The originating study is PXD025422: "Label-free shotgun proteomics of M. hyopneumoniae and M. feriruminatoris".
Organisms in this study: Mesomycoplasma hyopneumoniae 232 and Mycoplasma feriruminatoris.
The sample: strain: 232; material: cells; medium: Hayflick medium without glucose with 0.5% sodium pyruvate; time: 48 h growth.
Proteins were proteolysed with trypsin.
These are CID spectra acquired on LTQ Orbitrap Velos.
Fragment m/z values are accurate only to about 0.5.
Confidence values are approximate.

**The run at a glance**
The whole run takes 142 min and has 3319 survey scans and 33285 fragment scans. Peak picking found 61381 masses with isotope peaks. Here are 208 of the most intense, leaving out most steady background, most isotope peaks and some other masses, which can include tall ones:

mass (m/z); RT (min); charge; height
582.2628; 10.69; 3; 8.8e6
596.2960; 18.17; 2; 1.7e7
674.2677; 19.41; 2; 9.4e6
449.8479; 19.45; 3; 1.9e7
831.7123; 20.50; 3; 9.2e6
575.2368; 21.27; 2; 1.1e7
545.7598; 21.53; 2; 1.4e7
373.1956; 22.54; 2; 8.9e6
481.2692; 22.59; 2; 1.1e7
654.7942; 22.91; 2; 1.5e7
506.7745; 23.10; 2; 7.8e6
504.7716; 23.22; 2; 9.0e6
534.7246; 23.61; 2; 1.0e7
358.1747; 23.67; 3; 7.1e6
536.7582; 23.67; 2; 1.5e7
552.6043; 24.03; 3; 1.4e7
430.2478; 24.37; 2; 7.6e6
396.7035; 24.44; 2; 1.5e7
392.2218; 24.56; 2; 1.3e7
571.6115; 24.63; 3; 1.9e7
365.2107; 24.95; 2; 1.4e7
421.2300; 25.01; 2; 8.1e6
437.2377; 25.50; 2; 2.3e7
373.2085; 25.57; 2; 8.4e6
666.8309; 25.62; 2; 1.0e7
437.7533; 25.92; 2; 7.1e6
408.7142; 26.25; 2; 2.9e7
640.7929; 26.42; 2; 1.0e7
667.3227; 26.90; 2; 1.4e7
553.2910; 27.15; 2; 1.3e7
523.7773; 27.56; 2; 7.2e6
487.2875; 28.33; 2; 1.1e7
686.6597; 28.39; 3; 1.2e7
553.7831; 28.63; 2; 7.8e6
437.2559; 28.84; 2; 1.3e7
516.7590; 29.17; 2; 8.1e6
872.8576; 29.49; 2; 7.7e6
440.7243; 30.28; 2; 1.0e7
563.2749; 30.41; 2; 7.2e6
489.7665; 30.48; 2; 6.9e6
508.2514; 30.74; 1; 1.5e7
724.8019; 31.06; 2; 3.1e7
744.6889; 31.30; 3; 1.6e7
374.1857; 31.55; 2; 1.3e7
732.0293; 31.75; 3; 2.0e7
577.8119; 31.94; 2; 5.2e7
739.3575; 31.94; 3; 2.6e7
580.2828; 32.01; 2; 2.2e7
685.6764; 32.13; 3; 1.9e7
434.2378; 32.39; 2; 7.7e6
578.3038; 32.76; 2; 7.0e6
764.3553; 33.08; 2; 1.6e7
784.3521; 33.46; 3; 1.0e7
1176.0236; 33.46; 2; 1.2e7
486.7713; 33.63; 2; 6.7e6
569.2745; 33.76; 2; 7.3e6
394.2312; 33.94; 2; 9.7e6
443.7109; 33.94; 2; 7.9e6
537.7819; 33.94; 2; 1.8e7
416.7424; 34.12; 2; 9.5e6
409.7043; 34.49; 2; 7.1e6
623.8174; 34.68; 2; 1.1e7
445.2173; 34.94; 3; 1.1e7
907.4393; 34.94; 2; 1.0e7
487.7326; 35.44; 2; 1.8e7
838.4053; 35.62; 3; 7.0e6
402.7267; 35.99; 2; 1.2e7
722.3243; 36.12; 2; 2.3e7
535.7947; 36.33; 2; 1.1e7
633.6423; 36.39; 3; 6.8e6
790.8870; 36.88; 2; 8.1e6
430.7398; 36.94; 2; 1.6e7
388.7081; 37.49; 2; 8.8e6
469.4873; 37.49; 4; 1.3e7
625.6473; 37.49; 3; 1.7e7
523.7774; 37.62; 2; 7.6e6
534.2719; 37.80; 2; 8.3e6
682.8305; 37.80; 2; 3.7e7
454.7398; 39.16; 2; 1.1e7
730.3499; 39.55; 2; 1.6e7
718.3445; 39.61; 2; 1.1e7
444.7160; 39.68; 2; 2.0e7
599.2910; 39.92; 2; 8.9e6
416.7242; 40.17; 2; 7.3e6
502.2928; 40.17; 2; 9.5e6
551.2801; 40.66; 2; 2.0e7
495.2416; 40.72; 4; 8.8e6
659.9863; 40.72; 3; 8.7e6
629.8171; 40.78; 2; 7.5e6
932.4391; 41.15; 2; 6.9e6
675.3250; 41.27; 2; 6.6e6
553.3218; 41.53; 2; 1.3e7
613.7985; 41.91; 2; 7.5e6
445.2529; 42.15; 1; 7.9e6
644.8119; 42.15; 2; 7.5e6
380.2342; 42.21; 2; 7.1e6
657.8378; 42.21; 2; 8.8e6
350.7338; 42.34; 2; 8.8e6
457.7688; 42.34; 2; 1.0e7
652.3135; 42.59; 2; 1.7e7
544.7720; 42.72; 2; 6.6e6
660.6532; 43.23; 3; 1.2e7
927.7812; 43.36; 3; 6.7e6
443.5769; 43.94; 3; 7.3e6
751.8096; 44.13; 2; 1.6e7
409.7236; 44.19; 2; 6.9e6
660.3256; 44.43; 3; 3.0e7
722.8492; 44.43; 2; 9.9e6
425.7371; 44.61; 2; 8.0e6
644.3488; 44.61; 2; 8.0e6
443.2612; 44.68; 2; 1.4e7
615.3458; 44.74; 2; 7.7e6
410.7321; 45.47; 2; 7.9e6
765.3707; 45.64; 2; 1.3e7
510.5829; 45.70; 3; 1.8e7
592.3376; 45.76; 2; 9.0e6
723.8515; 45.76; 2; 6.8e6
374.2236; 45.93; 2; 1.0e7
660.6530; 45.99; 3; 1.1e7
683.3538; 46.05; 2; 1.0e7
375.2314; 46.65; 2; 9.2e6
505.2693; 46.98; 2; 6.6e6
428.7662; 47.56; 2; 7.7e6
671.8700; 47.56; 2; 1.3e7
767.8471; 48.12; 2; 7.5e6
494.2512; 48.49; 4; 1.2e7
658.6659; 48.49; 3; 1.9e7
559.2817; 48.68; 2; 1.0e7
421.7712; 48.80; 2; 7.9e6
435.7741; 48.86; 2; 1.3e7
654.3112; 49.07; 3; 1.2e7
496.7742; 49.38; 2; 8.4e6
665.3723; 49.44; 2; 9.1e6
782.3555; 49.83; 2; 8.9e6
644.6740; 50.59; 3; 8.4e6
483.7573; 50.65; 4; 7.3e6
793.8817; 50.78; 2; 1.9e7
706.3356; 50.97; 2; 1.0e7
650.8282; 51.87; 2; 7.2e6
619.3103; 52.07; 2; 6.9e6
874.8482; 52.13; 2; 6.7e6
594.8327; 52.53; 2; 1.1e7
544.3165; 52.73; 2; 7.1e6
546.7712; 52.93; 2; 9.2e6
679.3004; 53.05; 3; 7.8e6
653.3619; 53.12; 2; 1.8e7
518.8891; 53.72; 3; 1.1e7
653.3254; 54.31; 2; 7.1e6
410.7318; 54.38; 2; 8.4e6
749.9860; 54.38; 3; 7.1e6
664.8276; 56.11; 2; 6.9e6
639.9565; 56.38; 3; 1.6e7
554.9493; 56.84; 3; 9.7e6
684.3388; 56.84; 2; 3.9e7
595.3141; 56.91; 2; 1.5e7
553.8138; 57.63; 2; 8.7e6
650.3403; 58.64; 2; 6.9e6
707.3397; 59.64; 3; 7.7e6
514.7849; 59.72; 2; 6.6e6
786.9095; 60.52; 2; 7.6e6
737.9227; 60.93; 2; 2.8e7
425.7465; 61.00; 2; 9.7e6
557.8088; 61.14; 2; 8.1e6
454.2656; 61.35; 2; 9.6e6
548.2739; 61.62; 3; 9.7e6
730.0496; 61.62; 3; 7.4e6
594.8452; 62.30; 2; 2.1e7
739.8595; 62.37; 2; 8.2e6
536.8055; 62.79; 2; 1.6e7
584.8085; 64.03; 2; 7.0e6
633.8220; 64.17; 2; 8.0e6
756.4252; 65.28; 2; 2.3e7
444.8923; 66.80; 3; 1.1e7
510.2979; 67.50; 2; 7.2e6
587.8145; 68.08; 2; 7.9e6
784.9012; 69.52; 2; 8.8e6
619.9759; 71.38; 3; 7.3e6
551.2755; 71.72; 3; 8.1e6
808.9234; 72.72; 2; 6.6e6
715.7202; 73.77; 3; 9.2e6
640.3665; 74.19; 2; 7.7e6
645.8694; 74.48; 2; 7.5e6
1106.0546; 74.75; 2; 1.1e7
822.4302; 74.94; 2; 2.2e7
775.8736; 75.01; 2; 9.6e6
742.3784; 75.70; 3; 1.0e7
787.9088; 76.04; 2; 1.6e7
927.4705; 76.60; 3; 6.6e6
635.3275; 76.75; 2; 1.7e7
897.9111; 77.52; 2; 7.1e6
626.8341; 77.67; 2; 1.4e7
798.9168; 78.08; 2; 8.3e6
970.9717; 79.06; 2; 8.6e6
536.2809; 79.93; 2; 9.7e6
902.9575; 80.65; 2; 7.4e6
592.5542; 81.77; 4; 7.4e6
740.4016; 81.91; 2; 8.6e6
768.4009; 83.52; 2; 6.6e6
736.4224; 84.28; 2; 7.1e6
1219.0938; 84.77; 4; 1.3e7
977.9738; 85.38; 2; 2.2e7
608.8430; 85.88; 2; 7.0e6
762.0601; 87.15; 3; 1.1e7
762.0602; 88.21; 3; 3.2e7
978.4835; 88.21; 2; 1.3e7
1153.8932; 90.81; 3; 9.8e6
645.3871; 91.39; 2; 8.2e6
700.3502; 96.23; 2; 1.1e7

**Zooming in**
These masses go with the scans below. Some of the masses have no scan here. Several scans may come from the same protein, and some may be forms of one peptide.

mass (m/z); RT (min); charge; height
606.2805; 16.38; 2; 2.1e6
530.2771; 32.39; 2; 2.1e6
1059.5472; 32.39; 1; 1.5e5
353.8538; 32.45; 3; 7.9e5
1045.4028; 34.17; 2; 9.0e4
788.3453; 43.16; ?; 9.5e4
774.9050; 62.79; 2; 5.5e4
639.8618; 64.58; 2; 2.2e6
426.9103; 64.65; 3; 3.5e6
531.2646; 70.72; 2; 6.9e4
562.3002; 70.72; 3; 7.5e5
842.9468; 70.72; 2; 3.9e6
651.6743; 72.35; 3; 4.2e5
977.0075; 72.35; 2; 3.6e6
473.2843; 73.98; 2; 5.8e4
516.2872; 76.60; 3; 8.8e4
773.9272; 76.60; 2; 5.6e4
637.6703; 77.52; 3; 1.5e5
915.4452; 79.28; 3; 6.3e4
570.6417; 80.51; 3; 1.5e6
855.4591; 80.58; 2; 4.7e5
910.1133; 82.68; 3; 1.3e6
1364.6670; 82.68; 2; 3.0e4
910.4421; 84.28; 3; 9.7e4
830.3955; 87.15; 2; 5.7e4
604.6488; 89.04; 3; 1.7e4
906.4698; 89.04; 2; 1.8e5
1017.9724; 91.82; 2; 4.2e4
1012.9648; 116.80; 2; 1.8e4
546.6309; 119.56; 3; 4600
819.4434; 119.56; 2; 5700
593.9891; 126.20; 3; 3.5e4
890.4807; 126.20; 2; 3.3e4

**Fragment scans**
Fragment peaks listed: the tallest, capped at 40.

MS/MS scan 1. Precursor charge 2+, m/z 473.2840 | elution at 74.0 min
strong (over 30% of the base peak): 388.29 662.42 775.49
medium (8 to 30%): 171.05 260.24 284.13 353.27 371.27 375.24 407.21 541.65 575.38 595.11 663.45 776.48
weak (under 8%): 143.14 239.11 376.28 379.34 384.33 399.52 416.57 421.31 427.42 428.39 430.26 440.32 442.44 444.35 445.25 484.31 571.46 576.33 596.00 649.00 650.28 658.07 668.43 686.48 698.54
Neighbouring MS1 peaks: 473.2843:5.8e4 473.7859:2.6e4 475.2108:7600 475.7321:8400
Annotated peaks:
a2	143.14
b2	171.05
y2	260.24
b3	284.13
b4-H2O	353.27
b4	371.27
y3	375.24
y7++	388.29
y4-H2O	444.35
b5	484.31
b6	571.46
y5	575.38
y5 M+1	576.33
y6	662.42
y6 M+1	663.45
b7-H2O	668.43
b7	686.48
y7	775.49
y7 M+1	776.48
Suggested sequence: GLISLSDIK
Posterior probability: 99%
Alternative assignments: none
Source protein: Endo-1,4-beta-glucanase (celM, Q601F0, Mesomycoplasma hyopneumoniae)

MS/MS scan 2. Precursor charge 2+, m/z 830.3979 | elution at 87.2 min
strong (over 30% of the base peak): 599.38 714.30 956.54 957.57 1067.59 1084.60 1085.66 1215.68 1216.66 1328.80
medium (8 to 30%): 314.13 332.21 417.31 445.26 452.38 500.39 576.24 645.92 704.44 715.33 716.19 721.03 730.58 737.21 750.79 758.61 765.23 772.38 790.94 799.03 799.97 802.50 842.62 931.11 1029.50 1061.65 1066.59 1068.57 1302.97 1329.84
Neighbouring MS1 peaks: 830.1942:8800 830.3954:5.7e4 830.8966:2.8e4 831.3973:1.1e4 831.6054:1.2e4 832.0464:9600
Annotated peaks:
b3-H2O	314.13
b3	332.21
a4	417.31
b4	445.26
y4	452.38
b5	576.24
y5	599.38
b6	704.44
y6	714.30
y6 M+1	715.33
y7	842.62
y8	956.54
y8 M+1	957.57
b9	1061.65
y9-H2O	1066.59
y9-NH3	1067.59
y9-NH3 M+1	1068.57
y9	1084.60
y9 M+1	1085.66
y10	1215.68
y10 M+1	1216.66
y11	1328.80
y11 M+1	1329.84
Suggested sequence: PSFLMQNQDFFASK
Posterior probability: 99%
Alternative assignments: none
Source protein: Endo-1,4-beta-glucanase (celM, Q601F0, Mesomycoplasma hyopneumoniae)

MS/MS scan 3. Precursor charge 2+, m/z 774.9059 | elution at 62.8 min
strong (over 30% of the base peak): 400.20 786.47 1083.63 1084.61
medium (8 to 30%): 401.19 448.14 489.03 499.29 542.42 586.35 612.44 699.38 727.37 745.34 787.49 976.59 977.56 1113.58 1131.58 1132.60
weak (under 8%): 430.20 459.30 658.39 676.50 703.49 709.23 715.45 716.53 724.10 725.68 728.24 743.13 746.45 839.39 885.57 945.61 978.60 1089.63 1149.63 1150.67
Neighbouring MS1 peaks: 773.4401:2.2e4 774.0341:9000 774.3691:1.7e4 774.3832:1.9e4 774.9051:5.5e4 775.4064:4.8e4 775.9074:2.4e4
Annotated peaks:
y3	400.20
y3 M+1	401.19
b5-H2O	448.14
y4	499.29
y10++	542.42
y5	586.35
y12-H2O++	612.44
y6	699.38
b8-H2O	745.34
b8-H2O M+1	746.45
y7	786.47
y7 M+1	787.49
y8	885.57
b10-H2O	945.61
y10	1083.63
y10 M+1	1084.61
b12-H2O	1131.58
b12-H2O M+1	1132.60
b12	1149.63
b12 M+1	1150.67
Suggested sequence: SGYGTPTVSISVPQR
Posterior probability: 99%
Alternative assignments: none
Source protein: Endo-1,4-beta-glucanase (celM, Q601F0, Mesomycoplasma hyopneumoniae)

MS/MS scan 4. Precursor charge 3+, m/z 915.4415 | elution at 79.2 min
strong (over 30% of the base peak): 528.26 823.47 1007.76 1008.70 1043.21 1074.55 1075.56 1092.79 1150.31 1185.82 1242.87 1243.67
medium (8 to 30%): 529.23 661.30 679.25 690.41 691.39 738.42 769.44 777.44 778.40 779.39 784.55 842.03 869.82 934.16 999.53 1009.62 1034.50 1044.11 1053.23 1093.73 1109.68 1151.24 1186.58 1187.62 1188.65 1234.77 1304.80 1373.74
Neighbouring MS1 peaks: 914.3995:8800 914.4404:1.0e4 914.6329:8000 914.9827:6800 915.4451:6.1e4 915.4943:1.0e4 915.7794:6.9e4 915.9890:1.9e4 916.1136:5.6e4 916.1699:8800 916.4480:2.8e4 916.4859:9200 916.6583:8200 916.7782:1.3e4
Annotated peaks:
y5	528.26
y5 M+1	529.23
b15-H2O++	738.42
y8	769.44
y16++	784.55
y17++	842.03
y19++	934.16
y10	999.53
y20++	1007.76
y21++	1043.21
y22++	1092.79
y23++	1150.31
y24++	1185.82
y25++	1242.87
Suggested sequence: M(+15.99)INADVAFAIDTGASHDTEGAIPGVQK
Posterior probability: 90%
Alternative assignments: none
Source protein: Endo-1,4-beta-glucanase (celM, Q601F0, Mesomycoplasma hyopneumoniae)

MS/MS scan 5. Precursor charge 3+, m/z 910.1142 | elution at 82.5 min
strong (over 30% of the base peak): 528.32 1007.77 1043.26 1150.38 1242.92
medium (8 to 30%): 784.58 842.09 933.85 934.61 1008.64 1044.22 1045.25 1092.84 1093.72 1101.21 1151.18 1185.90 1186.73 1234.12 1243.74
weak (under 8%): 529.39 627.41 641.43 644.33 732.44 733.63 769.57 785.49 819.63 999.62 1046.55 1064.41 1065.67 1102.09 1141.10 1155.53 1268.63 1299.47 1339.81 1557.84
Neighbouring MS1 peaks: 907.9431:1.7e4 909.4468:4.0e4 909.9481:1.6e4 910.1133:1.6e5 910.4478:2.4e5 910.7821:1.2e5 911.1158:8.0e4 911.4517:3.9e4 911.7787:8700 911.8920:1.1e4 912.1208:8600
Against scan 4, the neutral mass is about 15.98 Da lighter. Recurring here: that scan's y17++, y19++, y20++, y21++, y22++, y23++, y24++ and y25++.
Annotated peaks:
y5	528.32
y5 M+1	529.39
b6-NH3	627.41
y6	641.43
b6	644.33
y8	769.57
y16++	784.58
y17++	842.09
y19++	933.85
y10	999.62
y20++	1007.77
y21++	1043.26
b10	1046.55
y22++	1092.84
b22++	1101.21
y23++	1150.38
y24++	1185.90
y25++	1242.92
y26++	1299.47
Suggested sequence: MINADVAFAIDTGASHDTEGAIPGVQK
Posterior probability: 99%
Alternative assignments: none
Source protein: Endo-1,4-beta-glucanase (celM, Q601F0, Mesomycoplasma hyopneumoniae)

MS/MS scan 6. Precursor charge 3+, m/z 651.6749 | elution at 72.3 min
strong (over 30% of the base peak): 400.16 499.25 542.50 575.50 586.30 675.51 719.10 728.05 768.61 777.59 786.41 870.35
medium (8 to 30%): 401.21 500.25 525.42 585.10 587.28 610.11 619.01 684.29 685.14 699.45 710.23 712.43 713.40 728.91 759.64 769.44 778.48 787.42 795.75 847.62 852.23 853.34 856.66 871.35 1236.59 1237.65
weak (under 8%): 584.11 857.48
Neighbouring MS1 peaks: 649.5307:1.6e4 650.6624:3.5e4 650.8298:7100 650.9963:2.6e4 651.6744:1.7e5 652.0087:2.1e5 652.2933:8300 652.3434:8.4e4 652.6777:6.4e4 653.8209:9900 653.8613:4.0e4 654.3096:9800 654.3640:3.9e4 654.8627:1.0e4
Relative to scan 3, this peptide measures about 404.21 Da heavier. Shared peaks include that scan's y3, y4, y5, y6, y7 and y10++.
Annotated peaks:
y3	400.16
y3 M+1	401.21
y4	499.25
y4 M+1	500.25
y10++	542.50
b11-H2O++	575.50
y5	586.30
y5 M+1	587.28
b12-H2O++	619.01
b13-H2O++	675.51
b13++ or a6	684.29
y6	699.45
b6	712.43
b6 M+1	713.40
b14-H2O++	719.10
b14++	728.05
b15-H2O++	768.61
b15++	777.59
y7	786.41
y7 M+1	787.42
y16-H2O++	847.62
y16++	856.66
b8	870.35
b8 M+1	871.35
b12-H2O	1236.59
b12-H2O M+1	1237.65
Suggested sequence: LQYSGYGTPTVSISVPQR
Posterior probability: 99%
Alternative assignments: none
Source protein: Endo-1,4-beta-glucanase (celM, Q601F0, Mesomycoplasma hyopneumoniae)

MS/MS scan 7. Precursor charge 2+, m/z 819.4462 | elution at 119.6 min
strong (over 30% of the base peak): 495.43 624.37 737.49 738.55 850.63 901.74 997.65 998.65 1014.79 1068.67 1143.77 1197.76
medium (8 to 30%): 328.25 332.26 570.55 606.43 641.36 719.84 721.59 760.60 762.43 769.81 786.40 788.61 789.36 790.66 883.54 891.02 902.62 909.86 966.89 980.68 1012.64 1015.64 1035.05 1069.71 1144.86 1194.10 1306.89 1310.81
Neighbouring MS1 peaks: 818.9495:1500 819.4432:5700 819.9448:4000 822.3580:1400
Annotated peaks:
b3	328.25
y3	332.26
y4	495.43
b5	570.55
y5-H2O	606.43
y5	624.37
b6	641.36
y6	737.49
y6 M+1	738.55
a7	760.60
b7	788.61
y7	850.63
b8-H2O	883.54
b8	901.74
b8 M+1	902.62
y8-NH3	980.68
y8	997.65
y8 M+1	998.65
b9	1014.79
b9 M+1	1015.64
y9	1068.67
y9 M+1	1069.71
b10	1143.77
b10 M+1	1144.86
y10	1197.76
b11	1306.89
y11	1310.81
Suggested sequence: VDLIEAFILEYGQK
Posterior probability: 99%
Alternative assignments: none
Source protein: Endo-1,4-beta-glucanase (celM, Q601F0, Mesomycoplasma hyopneumoniae)

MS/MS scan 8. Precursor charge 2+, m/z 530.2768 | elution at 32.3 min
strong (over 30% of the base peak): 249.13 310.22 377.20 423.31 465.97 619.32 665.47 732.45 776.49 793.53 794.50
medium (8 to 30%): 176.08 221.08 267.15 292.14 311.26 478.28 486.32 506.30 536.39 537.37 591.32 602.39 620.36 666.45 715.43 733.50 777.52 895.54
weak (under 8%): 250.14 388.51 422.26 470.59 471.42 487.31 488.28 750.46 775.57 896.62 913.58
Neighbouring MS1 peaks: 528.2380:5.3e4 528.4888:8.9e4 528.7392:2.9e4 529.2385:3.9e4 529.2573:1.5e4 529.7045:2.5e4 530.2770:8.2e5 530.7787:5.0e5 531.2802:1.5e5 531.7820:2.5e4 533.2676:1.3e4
Annotated peaks:
b2-H2O	249.13
b2	267.15
y2-H2O	292.14
y2	310.22
b3-H2O	377.20
y6-H2O++	388.51
y3	423.31
y7++	465.97
b4-H2O	506.30
y4	536.39
y4 M+1	537.37
b5-H2O	619.32
y5	665.47
y5 M+1	666.45
b6-H2O	732.45
b6-H2O M+1	733.50
b6	750.46
y6-H2O	775.57
y6-NH3	776.49
y6-NH3 M+1	777.52
y6	793.53
y6 M+1	794.50
b7-H2O	895.54
b7-H2O M+1	896.62
Suggested sequence: EHQELIYK
Posterior probability: 99%
Alternative assignments: none
Source protein: Endo-1,4-beta-glucanase (celM, Q601F0, Mesomycoplasma hyopneumoniae)

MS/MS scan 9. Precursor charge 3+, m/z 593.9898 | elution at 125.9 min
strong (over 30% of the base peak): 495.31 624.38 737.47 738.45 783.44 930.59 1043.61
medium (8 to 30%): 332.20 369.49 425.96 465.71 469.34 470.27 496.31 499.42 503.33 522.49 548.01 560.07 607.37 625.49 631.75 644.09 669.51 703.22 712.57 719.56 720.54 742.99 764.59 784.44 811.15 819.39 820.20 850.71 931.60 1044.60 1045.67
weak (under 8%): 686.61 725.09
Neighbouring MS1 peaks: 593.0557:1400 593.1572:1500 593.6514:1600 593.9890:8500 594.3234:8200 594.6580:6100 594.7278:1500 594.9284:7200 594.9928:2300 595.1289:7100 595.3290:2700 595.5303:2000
Compared with scan 7, this peptide measures about 142.07 Da heavier. The peaks in common include scan 7's y3, y4, y5 and y6. Moved by the same mass: scan 7's b6 to 783.44 (b8 here), b7 to 930.59 (b9 here), b8 to 1043.61 (b10 here).
Annotated peaks:
y3	332.20
y6++	369.49
y7++	425.96
b9++	465.71
y4	495.31
y4 M+1	496.31
y8++	499.42
b10++	522.49
y5-NH3	607.37
y5	624.38
y5 M+1	625.49
y12++ or b7	712.57
b13++	725.09
y6	737.47
y6 M+1	738.45
b8	783.44
b8 M+1	784.44
y14++	819.39
b9	930.59
b9 M+1	931.60
b10	1043.61
b10 M+1	1044.60
Suggested sequence: AAVDLIEAFILEYGQK
Posterior probability: 99%
Alternative assignments: none
Source protein: Endo-1,4-beta-glucanase (celM, Q601F0, Mesomycoplasma hyopneumoniae)

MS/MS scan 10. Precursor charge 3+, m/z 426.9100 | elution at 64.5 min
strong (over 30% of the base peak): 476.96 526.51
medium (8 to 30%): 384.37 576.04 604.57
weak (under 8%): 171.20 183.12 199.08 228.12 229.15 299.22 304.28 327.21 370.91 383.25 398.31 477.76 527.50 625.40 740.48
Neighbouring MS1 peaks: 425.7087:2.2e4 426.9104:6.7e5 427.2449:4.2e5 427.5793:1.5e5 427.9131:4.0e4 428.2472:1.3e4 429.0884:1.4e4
Annotated peaks:
b3	228.12
a4	299.22
b4	327.21
y6++	370.91
y3	383.25
y10+++	384.37
y8++	476.96
y9++	526.51
y10++	576.04
y11++	604.57
y5	625.40
y6	740.48
Suggested sequence: AGVVVIDELAHR
Posterior probability: 99%
Alternative assignments: none
Source protein: Endo-1,4-beta-glucanase (celM, Q601F0, Mesomycoplasma hyopneumoniae)

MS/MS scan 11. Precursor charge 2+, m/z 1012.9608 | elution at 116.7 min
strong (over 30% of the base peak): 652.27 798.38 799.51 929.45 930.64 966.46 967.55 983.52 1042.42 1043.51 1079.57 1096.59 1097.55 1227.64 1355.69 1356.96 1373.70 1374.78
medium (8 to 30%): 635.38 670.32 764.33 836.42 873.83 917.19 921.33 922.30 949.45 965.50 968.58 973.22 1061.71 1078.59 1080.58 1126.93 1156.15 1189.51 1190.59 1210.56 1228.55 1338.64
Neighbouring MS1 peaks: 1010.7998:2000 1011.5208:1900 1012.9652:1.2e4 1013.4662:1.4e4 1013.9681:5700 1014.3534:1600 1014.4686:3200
Annotated peaks:
b5-NH3	635.38
b5	652.27
y5	670.32
y6	798.38
y6 M+1	799.51
b7	836.42
y7	929.45
y7 M+1	930.64
b8-H2O	965.50
b8-NH3	966.46
b8-NH3 M+1	967.55
b8	983.52
y8	1042.42
y8 M+1	1043.51
b9-H2O	1078.59
b9-NH3	1079.57
b9-NH3 M+1	1080.58
b9	1096.59
b9 M+1	1097.55
y9	1189.51
y9 M+1	1190.59
b10-NH3	1210.56
b10	1227.64
b10 M+1	1228.55
b11-NH3	1338.64
b11	1355.69
y11	1373.70
y11 M+1	1374.78
Suggested sequence: IYFNNPSFLMQNQDFF
Posterior probability: 90%
Alternative assignments: none
Source protein: Endo-1,4-beta-glucanase (celM, Q601F0, Mesomycoplasma hyopneumoniae)

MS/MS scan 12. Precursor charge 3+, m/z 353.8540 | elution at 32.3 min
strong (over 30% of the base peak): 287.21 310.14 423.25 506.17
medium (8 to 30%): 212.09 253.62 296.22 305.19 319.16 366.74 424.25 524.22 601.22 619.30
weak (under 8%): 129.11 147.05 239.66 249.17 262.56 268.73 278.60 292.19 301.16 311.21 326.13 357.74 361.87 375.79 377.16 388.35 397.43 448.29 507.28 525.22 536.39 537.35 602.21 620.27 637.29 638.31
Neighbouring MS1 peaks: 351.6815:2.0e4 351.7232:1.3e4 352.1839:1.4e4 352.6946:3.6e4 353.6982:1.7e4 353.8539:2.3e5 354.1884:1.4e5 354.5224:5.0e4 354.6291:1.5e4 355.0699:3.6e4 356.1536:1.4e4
The same neutral mass as scan 8, in a different charge state and at about the same time. Recurring here: scan 8's y2, y3 and y4.
Annotated peaks:
y1	147.05
y3++	212.09
b4-H2O++	253.62
b4++	262.56
y4++	268.73
y2-H2O	292.19
y2	310.14
b5++	319.16
b6-H2O++	366.74
b6++	375.79
y3	423.25
y3 M+1	424.25
b4-H2O	506.17
b4-H2O M+1	507.28
b4	524.22
b4 M+1	525.22
y4	536.39
y4 M+1	537.35
b5-H2O	619.30
b5	637.29
b5 M+1	638.31
Suggested sequence: EHQELIYK
Posterior probability: 99%
Alternative assignments: none
Source protein: Endo-1,4-beta-glucanase (celM, Q601F0, Mesomycoplasma hyopneumoniae)

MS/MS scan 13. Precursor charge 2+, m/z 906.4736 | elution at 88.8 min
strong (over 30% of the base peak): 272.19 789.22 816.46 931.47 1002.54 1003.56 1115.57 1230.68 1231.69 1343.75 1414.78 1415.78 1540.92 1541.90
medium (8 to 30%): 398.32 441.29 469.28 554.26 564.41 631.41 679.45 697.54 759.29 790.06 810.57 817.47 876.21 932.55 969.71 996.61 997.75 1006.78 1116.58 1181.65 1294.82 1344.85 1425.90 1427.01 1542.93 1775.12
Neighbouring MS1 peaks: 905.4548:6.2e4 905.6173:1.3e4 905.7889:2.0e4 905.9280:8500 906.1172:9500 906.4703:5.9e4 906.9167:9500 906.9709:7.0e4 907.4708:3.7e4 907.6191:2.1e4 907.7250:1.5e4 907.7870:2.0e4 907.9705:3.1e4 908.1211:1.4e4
Annotated peaks:
y2	272.19
b5	398.32
a6	441.29
b6	469.28
b7-H2O	564.41
y5	631.41
b8-H2O	679.45
b8	697.54
y7	759.29
b9	810.57
y8	816.46
y8 M+1	817.47
y9	931.47
y9 M+1	932.55
b11	996.61
b11 M+1	997.75
y10	1002.54
y10 M+1	1003.56
y11	1115.57
y11 M+1	1116.58
b14	1181.65
y12	1230.68
y12 M+1	1231.69
b15	1294.82
y13	1343.75
y13 M+1	1344.85
y14	1414.78
y14 M+1	1415.78
b16	1425.90
b16 M+1	1427.01
b17	1540.92
b17 M+1	1541.90
Suggested sequence: LGAGVAIDIADGGALMDPR
Posterior probability: 99%
Alternative assignments: none
Source protein: Endo-1,4-beta-glucanase (celM, Q601F0, Mesomycoplasma hyopneumoniae)

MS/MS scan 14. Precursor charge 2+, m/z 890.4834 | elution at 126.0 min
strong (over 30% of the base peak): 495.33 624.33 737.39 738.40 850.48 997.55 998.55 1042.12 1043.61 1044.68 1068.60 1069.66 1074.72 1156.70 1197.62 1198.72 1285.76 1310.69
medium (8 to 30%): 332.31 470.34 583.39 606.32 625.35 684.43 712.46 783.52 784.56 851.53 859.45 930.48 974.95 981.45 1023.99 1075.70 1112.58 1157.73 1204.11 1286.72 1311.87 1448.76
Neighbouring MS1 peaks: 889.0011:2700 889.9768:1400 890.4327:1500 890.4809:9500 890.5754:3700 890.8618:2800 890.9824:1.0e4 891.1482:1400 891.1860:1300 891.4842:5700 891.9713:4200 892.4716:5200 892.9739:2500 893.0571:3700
The same neutral mass as scan 9, at another charge and at about the same time. Recurring here: that scan's b8, b9, b10, y3, y4, y5 and y6.
Annotated peaks:
y3	332.31
b5	470.34
y4	495.33
b6	583.39
y5-H2O	606.32
y5	624.33
y5 M+1	625.35
a7	684.43
b7 or y12++	712.46
y6	737.39
y6 M+1	738.40
b8	783.52
b8 M+1	784.56
y7	850.48
y7 M+1	851.53
b9	930.48
y8	997.55
y8 M+1	998.55
b10	1043.61
b10 M+1	1044.68
y9	1068.60
y9 M+1	1069.66
b11	1156.70
b11 M+1	1157.73
y10	1197.62
y10 M+1	1198.72
b12	1285.76
b12 M+1	1286.72
y11	1310.69
y11 M+1	1311.87
b13	1448.76
Suggested sequence: AAVDLIEAFILEYGQK
Posterior probability: 99%
Alternative assignments: none
Source protein: Endo-1,4-beta-glucanase (celM, Q601F0, Mesomycoplasma hyopneumoniae)

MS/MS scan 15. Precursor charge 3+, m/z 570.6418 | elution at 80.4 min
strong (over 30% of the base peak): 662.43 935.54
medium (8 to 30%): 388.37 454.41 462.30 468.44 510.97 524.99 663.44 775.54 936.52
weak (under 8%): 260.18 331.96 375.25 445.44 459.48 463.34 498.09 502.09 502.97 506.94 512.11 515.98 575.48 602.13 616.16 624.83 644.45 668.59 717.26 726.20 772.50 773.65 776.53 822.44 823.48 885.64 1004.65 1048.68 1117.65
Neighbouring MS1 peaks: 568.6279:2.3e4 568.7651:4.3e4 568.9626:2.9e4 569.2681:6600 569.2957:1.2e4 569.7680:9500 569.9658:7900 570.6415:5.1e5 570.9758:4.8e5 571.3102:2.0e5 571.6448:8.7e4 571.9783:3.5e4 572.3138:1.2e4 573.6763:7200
Relative to scan 1, this peptide measures about 764.35 Da heavier. Recurring here: that scan's y2, y3, y5, y6, y7 and y7++. Shifted by that mass: scan 1's b2 to 935.54 (b8 here), b3 to 1048.68 (b9 here).
Annotated peaks:
y2	260.18
y3	375.25
y7++	388.37
y4	462.30
y4 M+1	463.34
b8++	468.44
b9++	524.99
y5	575.48
b11++	624.83
y6-H2O	644.45
y6	662.43
y6 M+1	663.44
b12++	668.59
y7	775.54
y7 M+1	776.53
b7	822.44
b7 M+1	823.48
b8	935.54
b8 M+1	936.52
b9	1048.68
b10-H2O	1117.65
Suggested sequence: YLHSTYGLISLSDIK
Posterior probability: 99%
Alternative assignments: none
Source protein: Endo-1,4-beta-glucanase (celM, Q601F0, Mesomycoplasma hyopneumoniae)

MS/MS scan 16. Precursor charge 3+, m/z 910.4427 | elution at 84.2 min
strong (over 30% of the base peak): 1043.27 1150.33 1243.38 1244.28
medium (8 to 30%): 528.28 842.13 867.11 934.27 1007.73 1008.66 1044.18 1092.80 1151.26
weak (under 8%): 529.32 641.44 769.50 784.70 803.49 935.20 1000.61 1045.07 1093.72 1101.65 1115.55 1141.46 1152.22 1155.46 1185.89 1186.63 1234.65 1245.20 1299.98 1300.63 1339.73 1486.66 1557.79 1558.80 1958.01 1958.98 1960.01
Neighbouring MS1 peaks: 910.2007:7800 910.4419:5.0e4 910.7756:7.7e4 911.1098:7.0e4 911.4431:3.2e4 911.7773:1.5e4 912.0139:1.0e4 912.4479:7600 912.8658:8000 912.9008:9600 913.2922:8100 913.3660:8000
Annotated peaks: -
Suggested sequence: no reliable match

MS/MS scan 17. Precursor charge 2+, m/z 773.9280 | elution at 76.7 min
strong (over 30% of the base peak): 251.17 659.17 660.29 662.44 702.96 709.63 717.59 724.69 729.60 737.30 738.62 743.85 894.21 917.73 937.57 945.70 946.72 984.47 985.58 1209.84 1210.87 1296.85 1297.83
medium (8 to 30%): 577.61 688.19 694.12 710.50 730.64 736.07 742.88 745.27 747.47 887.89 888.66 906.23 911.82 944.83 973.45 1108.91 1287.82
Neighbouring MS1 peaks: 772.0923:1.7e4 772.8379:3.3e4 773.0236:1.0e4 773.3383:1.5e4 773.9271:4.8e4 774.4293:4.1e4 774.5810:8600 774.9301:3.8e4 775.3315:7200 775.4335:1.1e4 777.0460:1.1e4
Annotated peaks:
b2	251.17
b6	659.17
y6	662.44
y13++	717.59
y9	945.70
y9 M+1	946.72
y10	1108.91
y11	1209.84
y11 M+1	1210.87
b12	1287.82
y12	1296.85
y12 M+1	1297.83
Suggested sequence: LHSTYGLISLSDIK
Posterior probability: 99%
Alternative assignments: none
Source protein: Endo-1,4-beta-glucanase (celM, Q601F0, Mesomycoplasma hyopneumoniae)

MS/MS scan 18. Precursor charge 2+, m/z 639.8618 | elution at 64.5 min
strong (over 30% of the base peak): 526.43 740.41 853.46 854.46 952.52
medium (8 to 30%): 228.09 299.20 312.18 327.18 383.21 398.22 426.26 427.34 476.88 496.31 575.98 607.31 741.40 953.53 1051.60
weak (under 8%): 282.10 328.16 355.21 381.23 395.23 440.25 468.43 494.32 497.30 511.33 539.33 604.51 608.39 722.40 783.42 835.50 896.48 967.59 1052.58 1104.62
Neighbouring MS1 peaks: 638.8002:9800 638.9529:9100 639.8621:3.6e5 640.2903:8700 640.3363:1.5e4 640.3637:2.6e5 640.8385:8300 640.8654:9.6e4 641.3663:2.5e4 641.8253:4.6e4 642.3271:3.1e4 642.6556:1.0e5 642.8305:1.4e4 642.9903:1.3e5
Same neutral mass as scan 10, at another charge and at about the same time. The peaks in common include scan 10's b3, b4, y3, y6, y8++, y9++, y10++ and y11++.
Annotated peaks:
b3	228.09
a4	299.20
y2	312.18
b4	327.18
y3	383.21
a5	398.22
b5	426.26
y8++	476.88
y4	496.31
y4 M+1	497.30
a6	511.33
y9++	526.43
b6	539.33
y10++	575.98
y11++	604.51
y5-H2O	607.31
y6-H2O	722.40
y6	740.41
y6 M+1	741.40
b8	783.42
y7-H2O	835.50
y7	853.46
y7 M+1	854.46
b9	896.48
y8	952.52
y8 M+1	953.53
b10	967.59
y9	1051.60
y9 M+1	1052.58
b11	1104.62
Suggested sequence: AGVVVIDELAHR
Posterior probability: 99%
Alternative assignments: none
Source protein: Endo-1,4-beta-glucanase (celM, Q601F0, Mesomycoplasma hyopneumoniae)

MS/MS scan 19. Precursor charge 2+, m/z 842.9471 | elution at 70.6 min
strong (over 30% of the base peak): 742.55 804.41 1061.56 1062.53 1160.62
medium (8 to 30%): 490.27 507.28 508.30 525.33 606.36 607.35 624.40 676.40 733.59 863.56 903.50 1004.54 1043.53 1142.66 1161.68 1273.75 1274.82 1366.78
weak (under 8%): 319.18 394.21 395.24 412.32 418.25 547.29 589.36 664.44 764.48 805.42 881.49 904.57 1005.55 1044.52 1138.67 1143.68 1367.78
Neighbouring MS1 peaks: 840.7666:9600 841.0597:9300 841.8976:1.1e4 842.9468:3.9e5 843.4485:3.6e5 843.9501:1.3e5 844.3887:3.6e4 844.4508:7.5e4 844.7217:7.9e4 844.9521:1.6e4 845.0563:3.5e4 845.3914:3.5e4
Annotated peaks:
y3	319.18
b4-H2O	394.21
b4-NH3	395.24
b4	412.32
y4	418.25
b5-H2O	507.28
b5	525.33
y5	547.29
b6-H2O	606.36
b6	624.40
b7-NH3	664.44
y6	676.40
y14-H2O++	733.59
y14++	742.55
b8-H2O	764.48
y7	804.41
y7 M+1	805.42
b9-H2O	863.56
b9	881.49
y8	903.50
y8 M+1	904.57
y9	1004.54
y9 M+1	1005.55
y10-H2O	1043.53
y10	1061.56
y10 M+1	1062.53
b11	1138.67
y11-H2O	1142.66
y11	1160.62
y11 M+1	1161.68
y12	1273.75
y12 M+1	1274.82
b13	1366.78
b13 M+1	1367.78
Suggested sequence: SNPILVGTVQEEVGSR
Posterior probability: 99%
Alternative assignments: none
Source protein: Endo-1,4-beta-glucanase (celM, Q601F0, Mesomycoplasma hyopneumoniae)

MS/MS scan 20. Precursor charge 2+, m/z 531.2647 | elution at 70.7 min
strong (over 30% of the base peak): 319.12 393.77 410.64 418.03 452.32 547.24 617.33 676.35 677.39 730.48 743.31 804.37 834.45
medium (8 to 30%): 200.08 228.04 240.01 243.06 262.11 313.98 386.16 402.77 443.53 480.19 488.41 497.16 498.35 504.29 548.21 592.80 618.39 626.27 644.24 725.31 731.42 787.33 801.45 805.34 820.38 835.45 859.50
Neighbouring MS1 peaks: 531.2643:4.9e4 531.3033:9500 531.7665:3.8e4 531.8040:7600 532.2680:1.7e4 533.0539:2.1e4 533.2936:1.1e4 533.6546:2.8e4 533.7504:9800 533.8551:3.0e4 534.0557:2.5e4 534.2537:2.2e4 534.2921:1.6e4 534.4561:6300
Against scan 19, the neutral mass is about 623.36 Da lighter. The two peak together, so the shorter may have broken off the longer in the ion source. The peaks in common include scan 19's y3, y4, y5, y6 and y7. Moved by the same mass: scan 19's b13 to 743.31 (b7 here).
Annotated peaks:
b3-H2O	240.01
y2	262.11
y3	319.12
b4	386.16
y7++	402.77
y4	418.03
y8++	452.32
b5-H2O	497.16
y5	547.24
y5 M+1	548.21
b6-H2O	626.27
b6	644.24
y6	676.35
y6 M+1	677.39
b7-H2O	725.31
b7	743.31
y7-NH3	787.33
y7	804.37
y7 M+1	805.34
Suggested sequence: GTVQEEVGSR
Posterior probability: 99%
Alternative assignments: none
Source protein: Endo-1,4-beta-glucanase (celM, Q601F0, Mesomycoplasma hyopneumoniae)

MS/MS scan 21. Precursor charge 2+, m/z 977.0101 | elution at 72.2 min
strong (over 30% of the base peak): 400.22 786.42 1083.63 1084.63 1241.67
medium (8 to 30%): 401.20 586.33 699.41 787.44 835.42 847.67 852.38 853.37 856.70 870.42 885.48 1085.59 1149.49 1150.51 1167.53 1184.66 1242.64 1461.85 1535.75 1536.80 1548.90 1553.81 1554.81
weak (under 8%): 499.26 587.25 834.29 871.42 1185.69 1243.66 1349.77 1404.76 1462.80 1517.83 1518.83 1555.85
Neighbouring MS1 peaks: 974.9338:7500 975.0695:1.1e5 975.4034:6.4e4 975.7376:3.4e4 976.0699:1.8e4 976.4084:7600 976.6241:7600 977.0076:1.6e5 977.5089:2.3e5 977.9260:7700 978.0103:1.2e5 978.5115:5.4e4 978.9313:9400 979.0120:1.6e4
Same neutral mass as scan 6, in a different charge state and at about the same time. Recurring here: scan 6's b8, y3, y4, y5, y6, y7 and y16++.
Annotated peaks:
y3	400.22
y3 M+1	401.20
y4	499.26
y5	586.33
y5 M+1	587.25
y6	699.41
y7	786.42
y7 M+1	787.44
y16-H2O++	847.67
b8-H2O	852.38
y16++	856.70
b8	870.42
b8 M+1	871.42
y8	885.48
y10	1083.63
y10 M+1	1084.63
b11-H2O	1149.49
b11	1167.53
y11	1184.66
y11 M+1	1185.69
y12	1241.67
y12 M+1	1242.64
b13-H2O	1349.77
y13	1404.76
y14	1461.85
y14 M+1	1462.80
b15-H2O	1535.75
y15	1548.90
b15	1553.81
b15 M+1	1554.81
Suggested sequence: LQYSGYGTPTVSISVPQR
Posterior probability: 99%
Alternative assignments: none
Source protein: Endo-1,4-beta-glucanase (celM, Q601F0, Mesomycoplasma hyopneumoniae)

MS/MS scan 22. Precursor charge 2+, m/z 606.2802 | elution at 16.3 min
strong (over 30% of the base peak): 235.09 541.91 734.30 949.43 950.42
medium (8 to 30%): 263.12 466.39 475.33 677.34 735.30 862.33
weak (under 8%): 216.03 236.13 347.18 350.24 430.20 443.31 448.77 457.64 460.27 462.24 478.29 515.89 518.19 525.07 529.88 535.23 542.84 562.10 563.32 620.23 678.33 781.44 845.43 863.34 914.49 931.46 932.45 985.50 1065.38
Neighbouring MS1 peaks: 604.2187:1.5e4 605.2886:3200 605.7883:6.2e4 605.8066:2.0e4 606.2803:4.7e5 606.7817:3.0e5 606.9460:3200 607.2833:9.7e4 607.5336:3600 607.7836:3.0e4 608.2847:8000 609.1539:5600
Annotated peaks:
a2	235.09
b2	263.12
y3	347.18
b3	350.24
b4-H2O	460.27
y4	462.24
y10-H2O++	466.39
y10++	475.33
b4	478.29
b5-NH3	518.19
b5	535.23
y6	620.23
y7	677.34
y7 M+1	678.33
y8	734.30
y8 M+1	735.30
y9-NH3	845.43
y9	862.33
y9 M+1	863.34
y10-H2O	931.46
y10-NH3	932.45
y10	949.43
y10 M+1	950.42
b11	1065.38
Suggested sequence: YVSQGGGTDAEK
Posterior probability: 99%
Alternative assignments: none
Source protein: Endo-1,4-beta-glucanase (celM, Q601F0, Mesomycoplasma hyopneumoniae)

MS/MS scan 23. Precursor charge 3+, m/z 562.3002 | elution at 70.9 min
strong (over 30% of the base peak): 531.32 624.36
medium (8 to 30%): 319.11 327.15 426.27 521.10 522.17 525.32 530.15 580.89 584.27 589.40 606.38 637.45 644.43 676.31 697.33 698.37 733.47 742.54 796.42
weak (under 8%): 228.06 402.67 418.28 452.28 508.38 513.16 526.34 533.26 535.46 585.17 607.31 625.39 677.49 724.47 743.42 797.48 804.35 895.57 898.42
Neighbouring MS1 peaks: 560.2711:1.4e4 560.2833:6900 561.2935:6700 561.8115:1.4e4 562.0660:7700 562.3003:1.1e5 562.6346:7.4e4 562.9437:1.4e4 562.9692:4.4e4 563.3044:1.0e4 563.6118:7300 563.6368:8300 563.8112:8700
The same neutral mass as scan 19, at another charge and at about the same time. The peaks in common include scan 19's b5, b6, y3, y4, y6, y7 and y14++.
Annotated peaks:
y3	319.11
y7++	402.67
y4	418.28
y8++	452.28
b5	525.32
y5-NH3	530.15
y10++	531.32
y11++	580.89
b6-H2O	606.38
b6	624.36
y12++	637.45
y6	676.31
y14-H2O++	733.47
y14++	742.54
y7	804.35
Suggested sequence: SNPILVGTVQEEVGSR
Posterior probability: 99%
Alternative assignments: none
Source protein: Endo-1,4-beta-glucanase (celM, Q601F0, Mesomycoplasma hyopneumoniae)

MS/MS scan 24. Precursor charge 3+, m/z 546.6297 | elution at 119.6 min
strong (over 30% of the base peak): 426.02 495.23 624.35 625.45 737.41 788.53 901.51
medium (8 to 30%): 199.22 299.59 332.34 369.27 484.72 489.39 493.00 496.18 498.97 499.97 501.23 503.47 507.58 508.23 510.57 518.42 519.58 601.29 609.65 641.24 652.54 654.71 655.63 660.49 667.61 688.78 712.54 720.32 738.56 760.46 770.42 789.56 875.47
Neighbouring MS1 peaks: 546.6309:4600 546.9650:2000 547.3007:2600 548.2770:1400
The same neutral mass as scan 7, in a different charge state and at about the same time. Recurring here: that scan's b6, b7, b8, y3, y4, y5 and y6.
Annotated peaks:
y3	332.34
y6++	369.27
y7++	426.02
y4	495.23
y4 M+1	496.18
b9++	508.23
y5	624.35
b6	641.24
y12++	712.54
y6-NH3	720.32
y6	737.41
y6 M+1	738.56
b7	788.53
b7 M+1	789.56
b8	901.51
Suggested sequence: VDLIEAFILEYGQK
Posterior probability: 99%
Alternative assignments: none
Source protein: Endo-1,4-beta-glucanase (celM, Q601F0, Mesomycoplasma hyopneumoniae)

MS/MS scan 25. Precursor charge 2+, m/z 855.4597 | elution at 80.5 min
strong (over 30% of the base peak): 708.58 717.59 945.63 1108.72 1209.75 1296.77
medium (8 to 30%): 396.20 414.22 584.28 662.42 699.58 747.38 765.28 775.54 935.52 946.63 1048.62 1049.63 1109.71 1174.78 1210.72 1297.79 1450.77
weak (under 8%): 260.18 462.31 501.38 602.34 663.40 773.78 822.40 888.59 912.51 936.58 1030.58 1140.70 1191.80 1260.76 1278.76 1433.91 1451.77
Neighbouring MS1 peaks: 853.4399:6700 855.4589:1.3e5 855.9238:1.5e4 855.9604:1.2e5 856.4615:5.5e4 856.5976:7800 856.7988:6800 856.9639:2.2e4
Same neutral mass as scan 15, in a different charge state and at about the same time. The peaks in common include scan 15's b7, b8, b9, y2, y4, y6 and y7.
Annotated peaks:
y2	260.18
b3-H2O	396.20
b3	414.22
y4	462.31
b4	501.38
b5-H2O	584.28
b5	602.34
y6	662.42
y6 M+1	663.40
y13-H2O++	708.58
y13++	717.59
b6-H2O	747.38
b6 or y14-H2O++	765.28
y7	775.54
b7	822.40
y8	888.59
b8	935.52
b8 M+1	936.58
y9	945.63
y9 M+1	946.63
b9-H2O	1030.58
b9	1048.62
b9 M+1	1049.63
y10	1108.72
y10 M+1	1109.71
y11-H2O	1191.80
y11	1209.75
y11 M+1	1210.72
y12-H2O	1278.76
y12	1296.77
y12 M+1	1297.79
y13	1433.91
b13	1450.77
b13 M+1	1451.77
Suggested sequence: YLHSTYGLISLSDIK
Posterior probability: 99%
Alternative assignments: none
Source protein: Endo-1,4-beta-glucanase (celM, Q601F0, Mesomycoplasma hyopneumoniae)

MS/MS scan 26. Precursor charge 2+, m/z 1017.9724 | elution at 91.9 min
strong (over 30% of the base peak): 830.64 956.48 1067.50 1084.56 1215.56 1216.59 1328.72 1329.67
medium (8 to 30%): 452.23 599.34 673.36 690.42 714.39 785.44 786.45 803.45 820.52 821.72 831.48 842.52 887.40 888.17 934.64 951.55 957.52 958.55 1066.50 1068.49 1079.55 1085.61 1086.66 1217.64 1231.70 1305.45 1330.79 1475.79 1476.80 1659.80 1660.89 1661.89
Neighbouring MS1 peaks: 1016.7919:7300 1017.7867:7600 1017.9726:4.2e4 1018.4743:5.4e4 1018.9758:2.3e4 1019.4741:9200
Against scan 2, this peptide measures about 375.15 Da heavier. Recurring here: that scan's y4, y5, y6, y7, y8, y9, y10 and y11. Shifted by that mass: that scan's b4 to 820.52 (b7 here), b5 to 951.55 (b8 here), b6 to 1079.55 (b9 here).
Annotated peaks:
y4	452.23
y5	599.34
b6-NH3	690.42
y6	714.39
b7-NH3	803.45
b7	820.52
y14++	830.64
y7	842.52
y15++	887.40
b8	951.55
y8	956.48
y8 M+1	957.52
y9-H2O	1066.50
y9-NH3	1067.50
y9-NH3 M+1	1068.49
b9	1079.55
y9	1084.56
y9 M+1	1085.61
y10	1215.56
y10 M+1	1216.59
y11	1328.72
y11 M+1	1329.67
y12	1475.79
y12 M+1	1476.80
y14	1659.80
y14 M+1	1660.89
Suggested sequence: FNNPSFLMQNQDFFASK
Posterior probability: 99%
Alternative assignments: none
Source protein: Endo-1,4-beta-glucanase (celM, Q601F0, Mesomycoplasma hyopneumoniae)

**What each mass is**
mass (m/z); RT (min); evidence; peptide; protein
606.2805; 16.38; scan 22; YVSQGGGTDAEK; celM
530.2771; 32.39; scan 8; EHQELIYK; celM
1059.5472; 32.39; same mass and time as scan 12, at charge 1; EHQELIYK; celM
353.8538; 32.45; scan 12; EHQELIYK; celM
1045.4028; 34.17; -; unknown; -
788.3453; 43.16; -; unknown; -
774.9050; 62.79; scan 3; SGYGTPTVSISVPQR; celM
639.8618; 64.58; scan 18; AGVVVIDELAHR; celM
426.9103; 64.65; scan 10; AGVVVIDELAHR; celM
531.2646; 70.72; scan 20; GTVQEEVGSR; celM
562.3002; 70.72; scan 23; SNPILVGTVQEEVGSR; celM
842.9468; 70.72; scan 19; SNPILVGTVQEEVGSR; celM
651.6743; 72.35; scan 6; LQYSGYGTPTVSISVPQR; celM
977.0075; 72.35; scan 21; LQYSGYGTPTVSISVPQR; celM
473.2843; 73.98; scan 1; GLISLSDIK; celM
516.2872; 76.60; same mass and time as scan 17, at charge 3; LHSTYGLISLSDIK; celM
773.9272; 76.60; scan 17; LHSTYGLISLSDIK; celM
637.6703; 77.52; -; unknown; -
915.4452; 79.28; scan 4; M(+15.99)INADVAFAIDTGASHDTEGAIPGVQK; celM
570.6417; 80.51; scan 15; YLHSTYGLISLSDIK; celM
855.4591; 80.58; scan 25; YLHSTYGLISLSDIK; celM
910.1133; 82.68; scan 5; MINADVAFAIDTGASHDTEGAIPGVQK; celM
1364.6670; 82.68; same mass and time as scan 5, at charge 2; MINADVAFAIDTGASHDTEGAIPGVQK; celM
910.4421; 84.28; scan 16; unknown; -
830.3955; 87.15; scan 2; PSFLMQNQDFFASK; celM
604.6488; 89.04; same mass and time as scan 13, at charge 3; LGAGVAIDIADGGALMDPR; celM
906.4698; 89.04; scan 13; LGAGVAIDIADGGALMDPR; celM
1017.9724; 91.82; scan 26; FNNPSFLMQNQDFFASK; celM
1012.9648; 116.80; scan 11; IYFNNPSFLMQNQDFF; celM
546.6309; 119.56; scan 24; VDLIEAFILEYGQK; celM
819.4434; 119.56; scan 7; VDLIEAFILEYGQK; celM
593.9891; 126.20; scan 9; AAVDLIEAFILEYGQK; celM
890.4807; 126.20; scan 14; AAVDLIEAFILEYGQK; celM

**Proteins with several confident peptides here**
- Scans 1, 2, 3, 4, 5, 6, 7, 8, 9, 10, 11, 12, 13, 14, 15, 17, 18, 19, 20, 21, 22, 23, 24, 25 and 26: 17 peptides of Endo-1,4-beta-glucanase (celM, Q601F0, Mesomycoplasma hyopneumoniae). These scans cover residues 158-176, 182-193, 201-216, 224-269 and 288-356 of its 356 residues.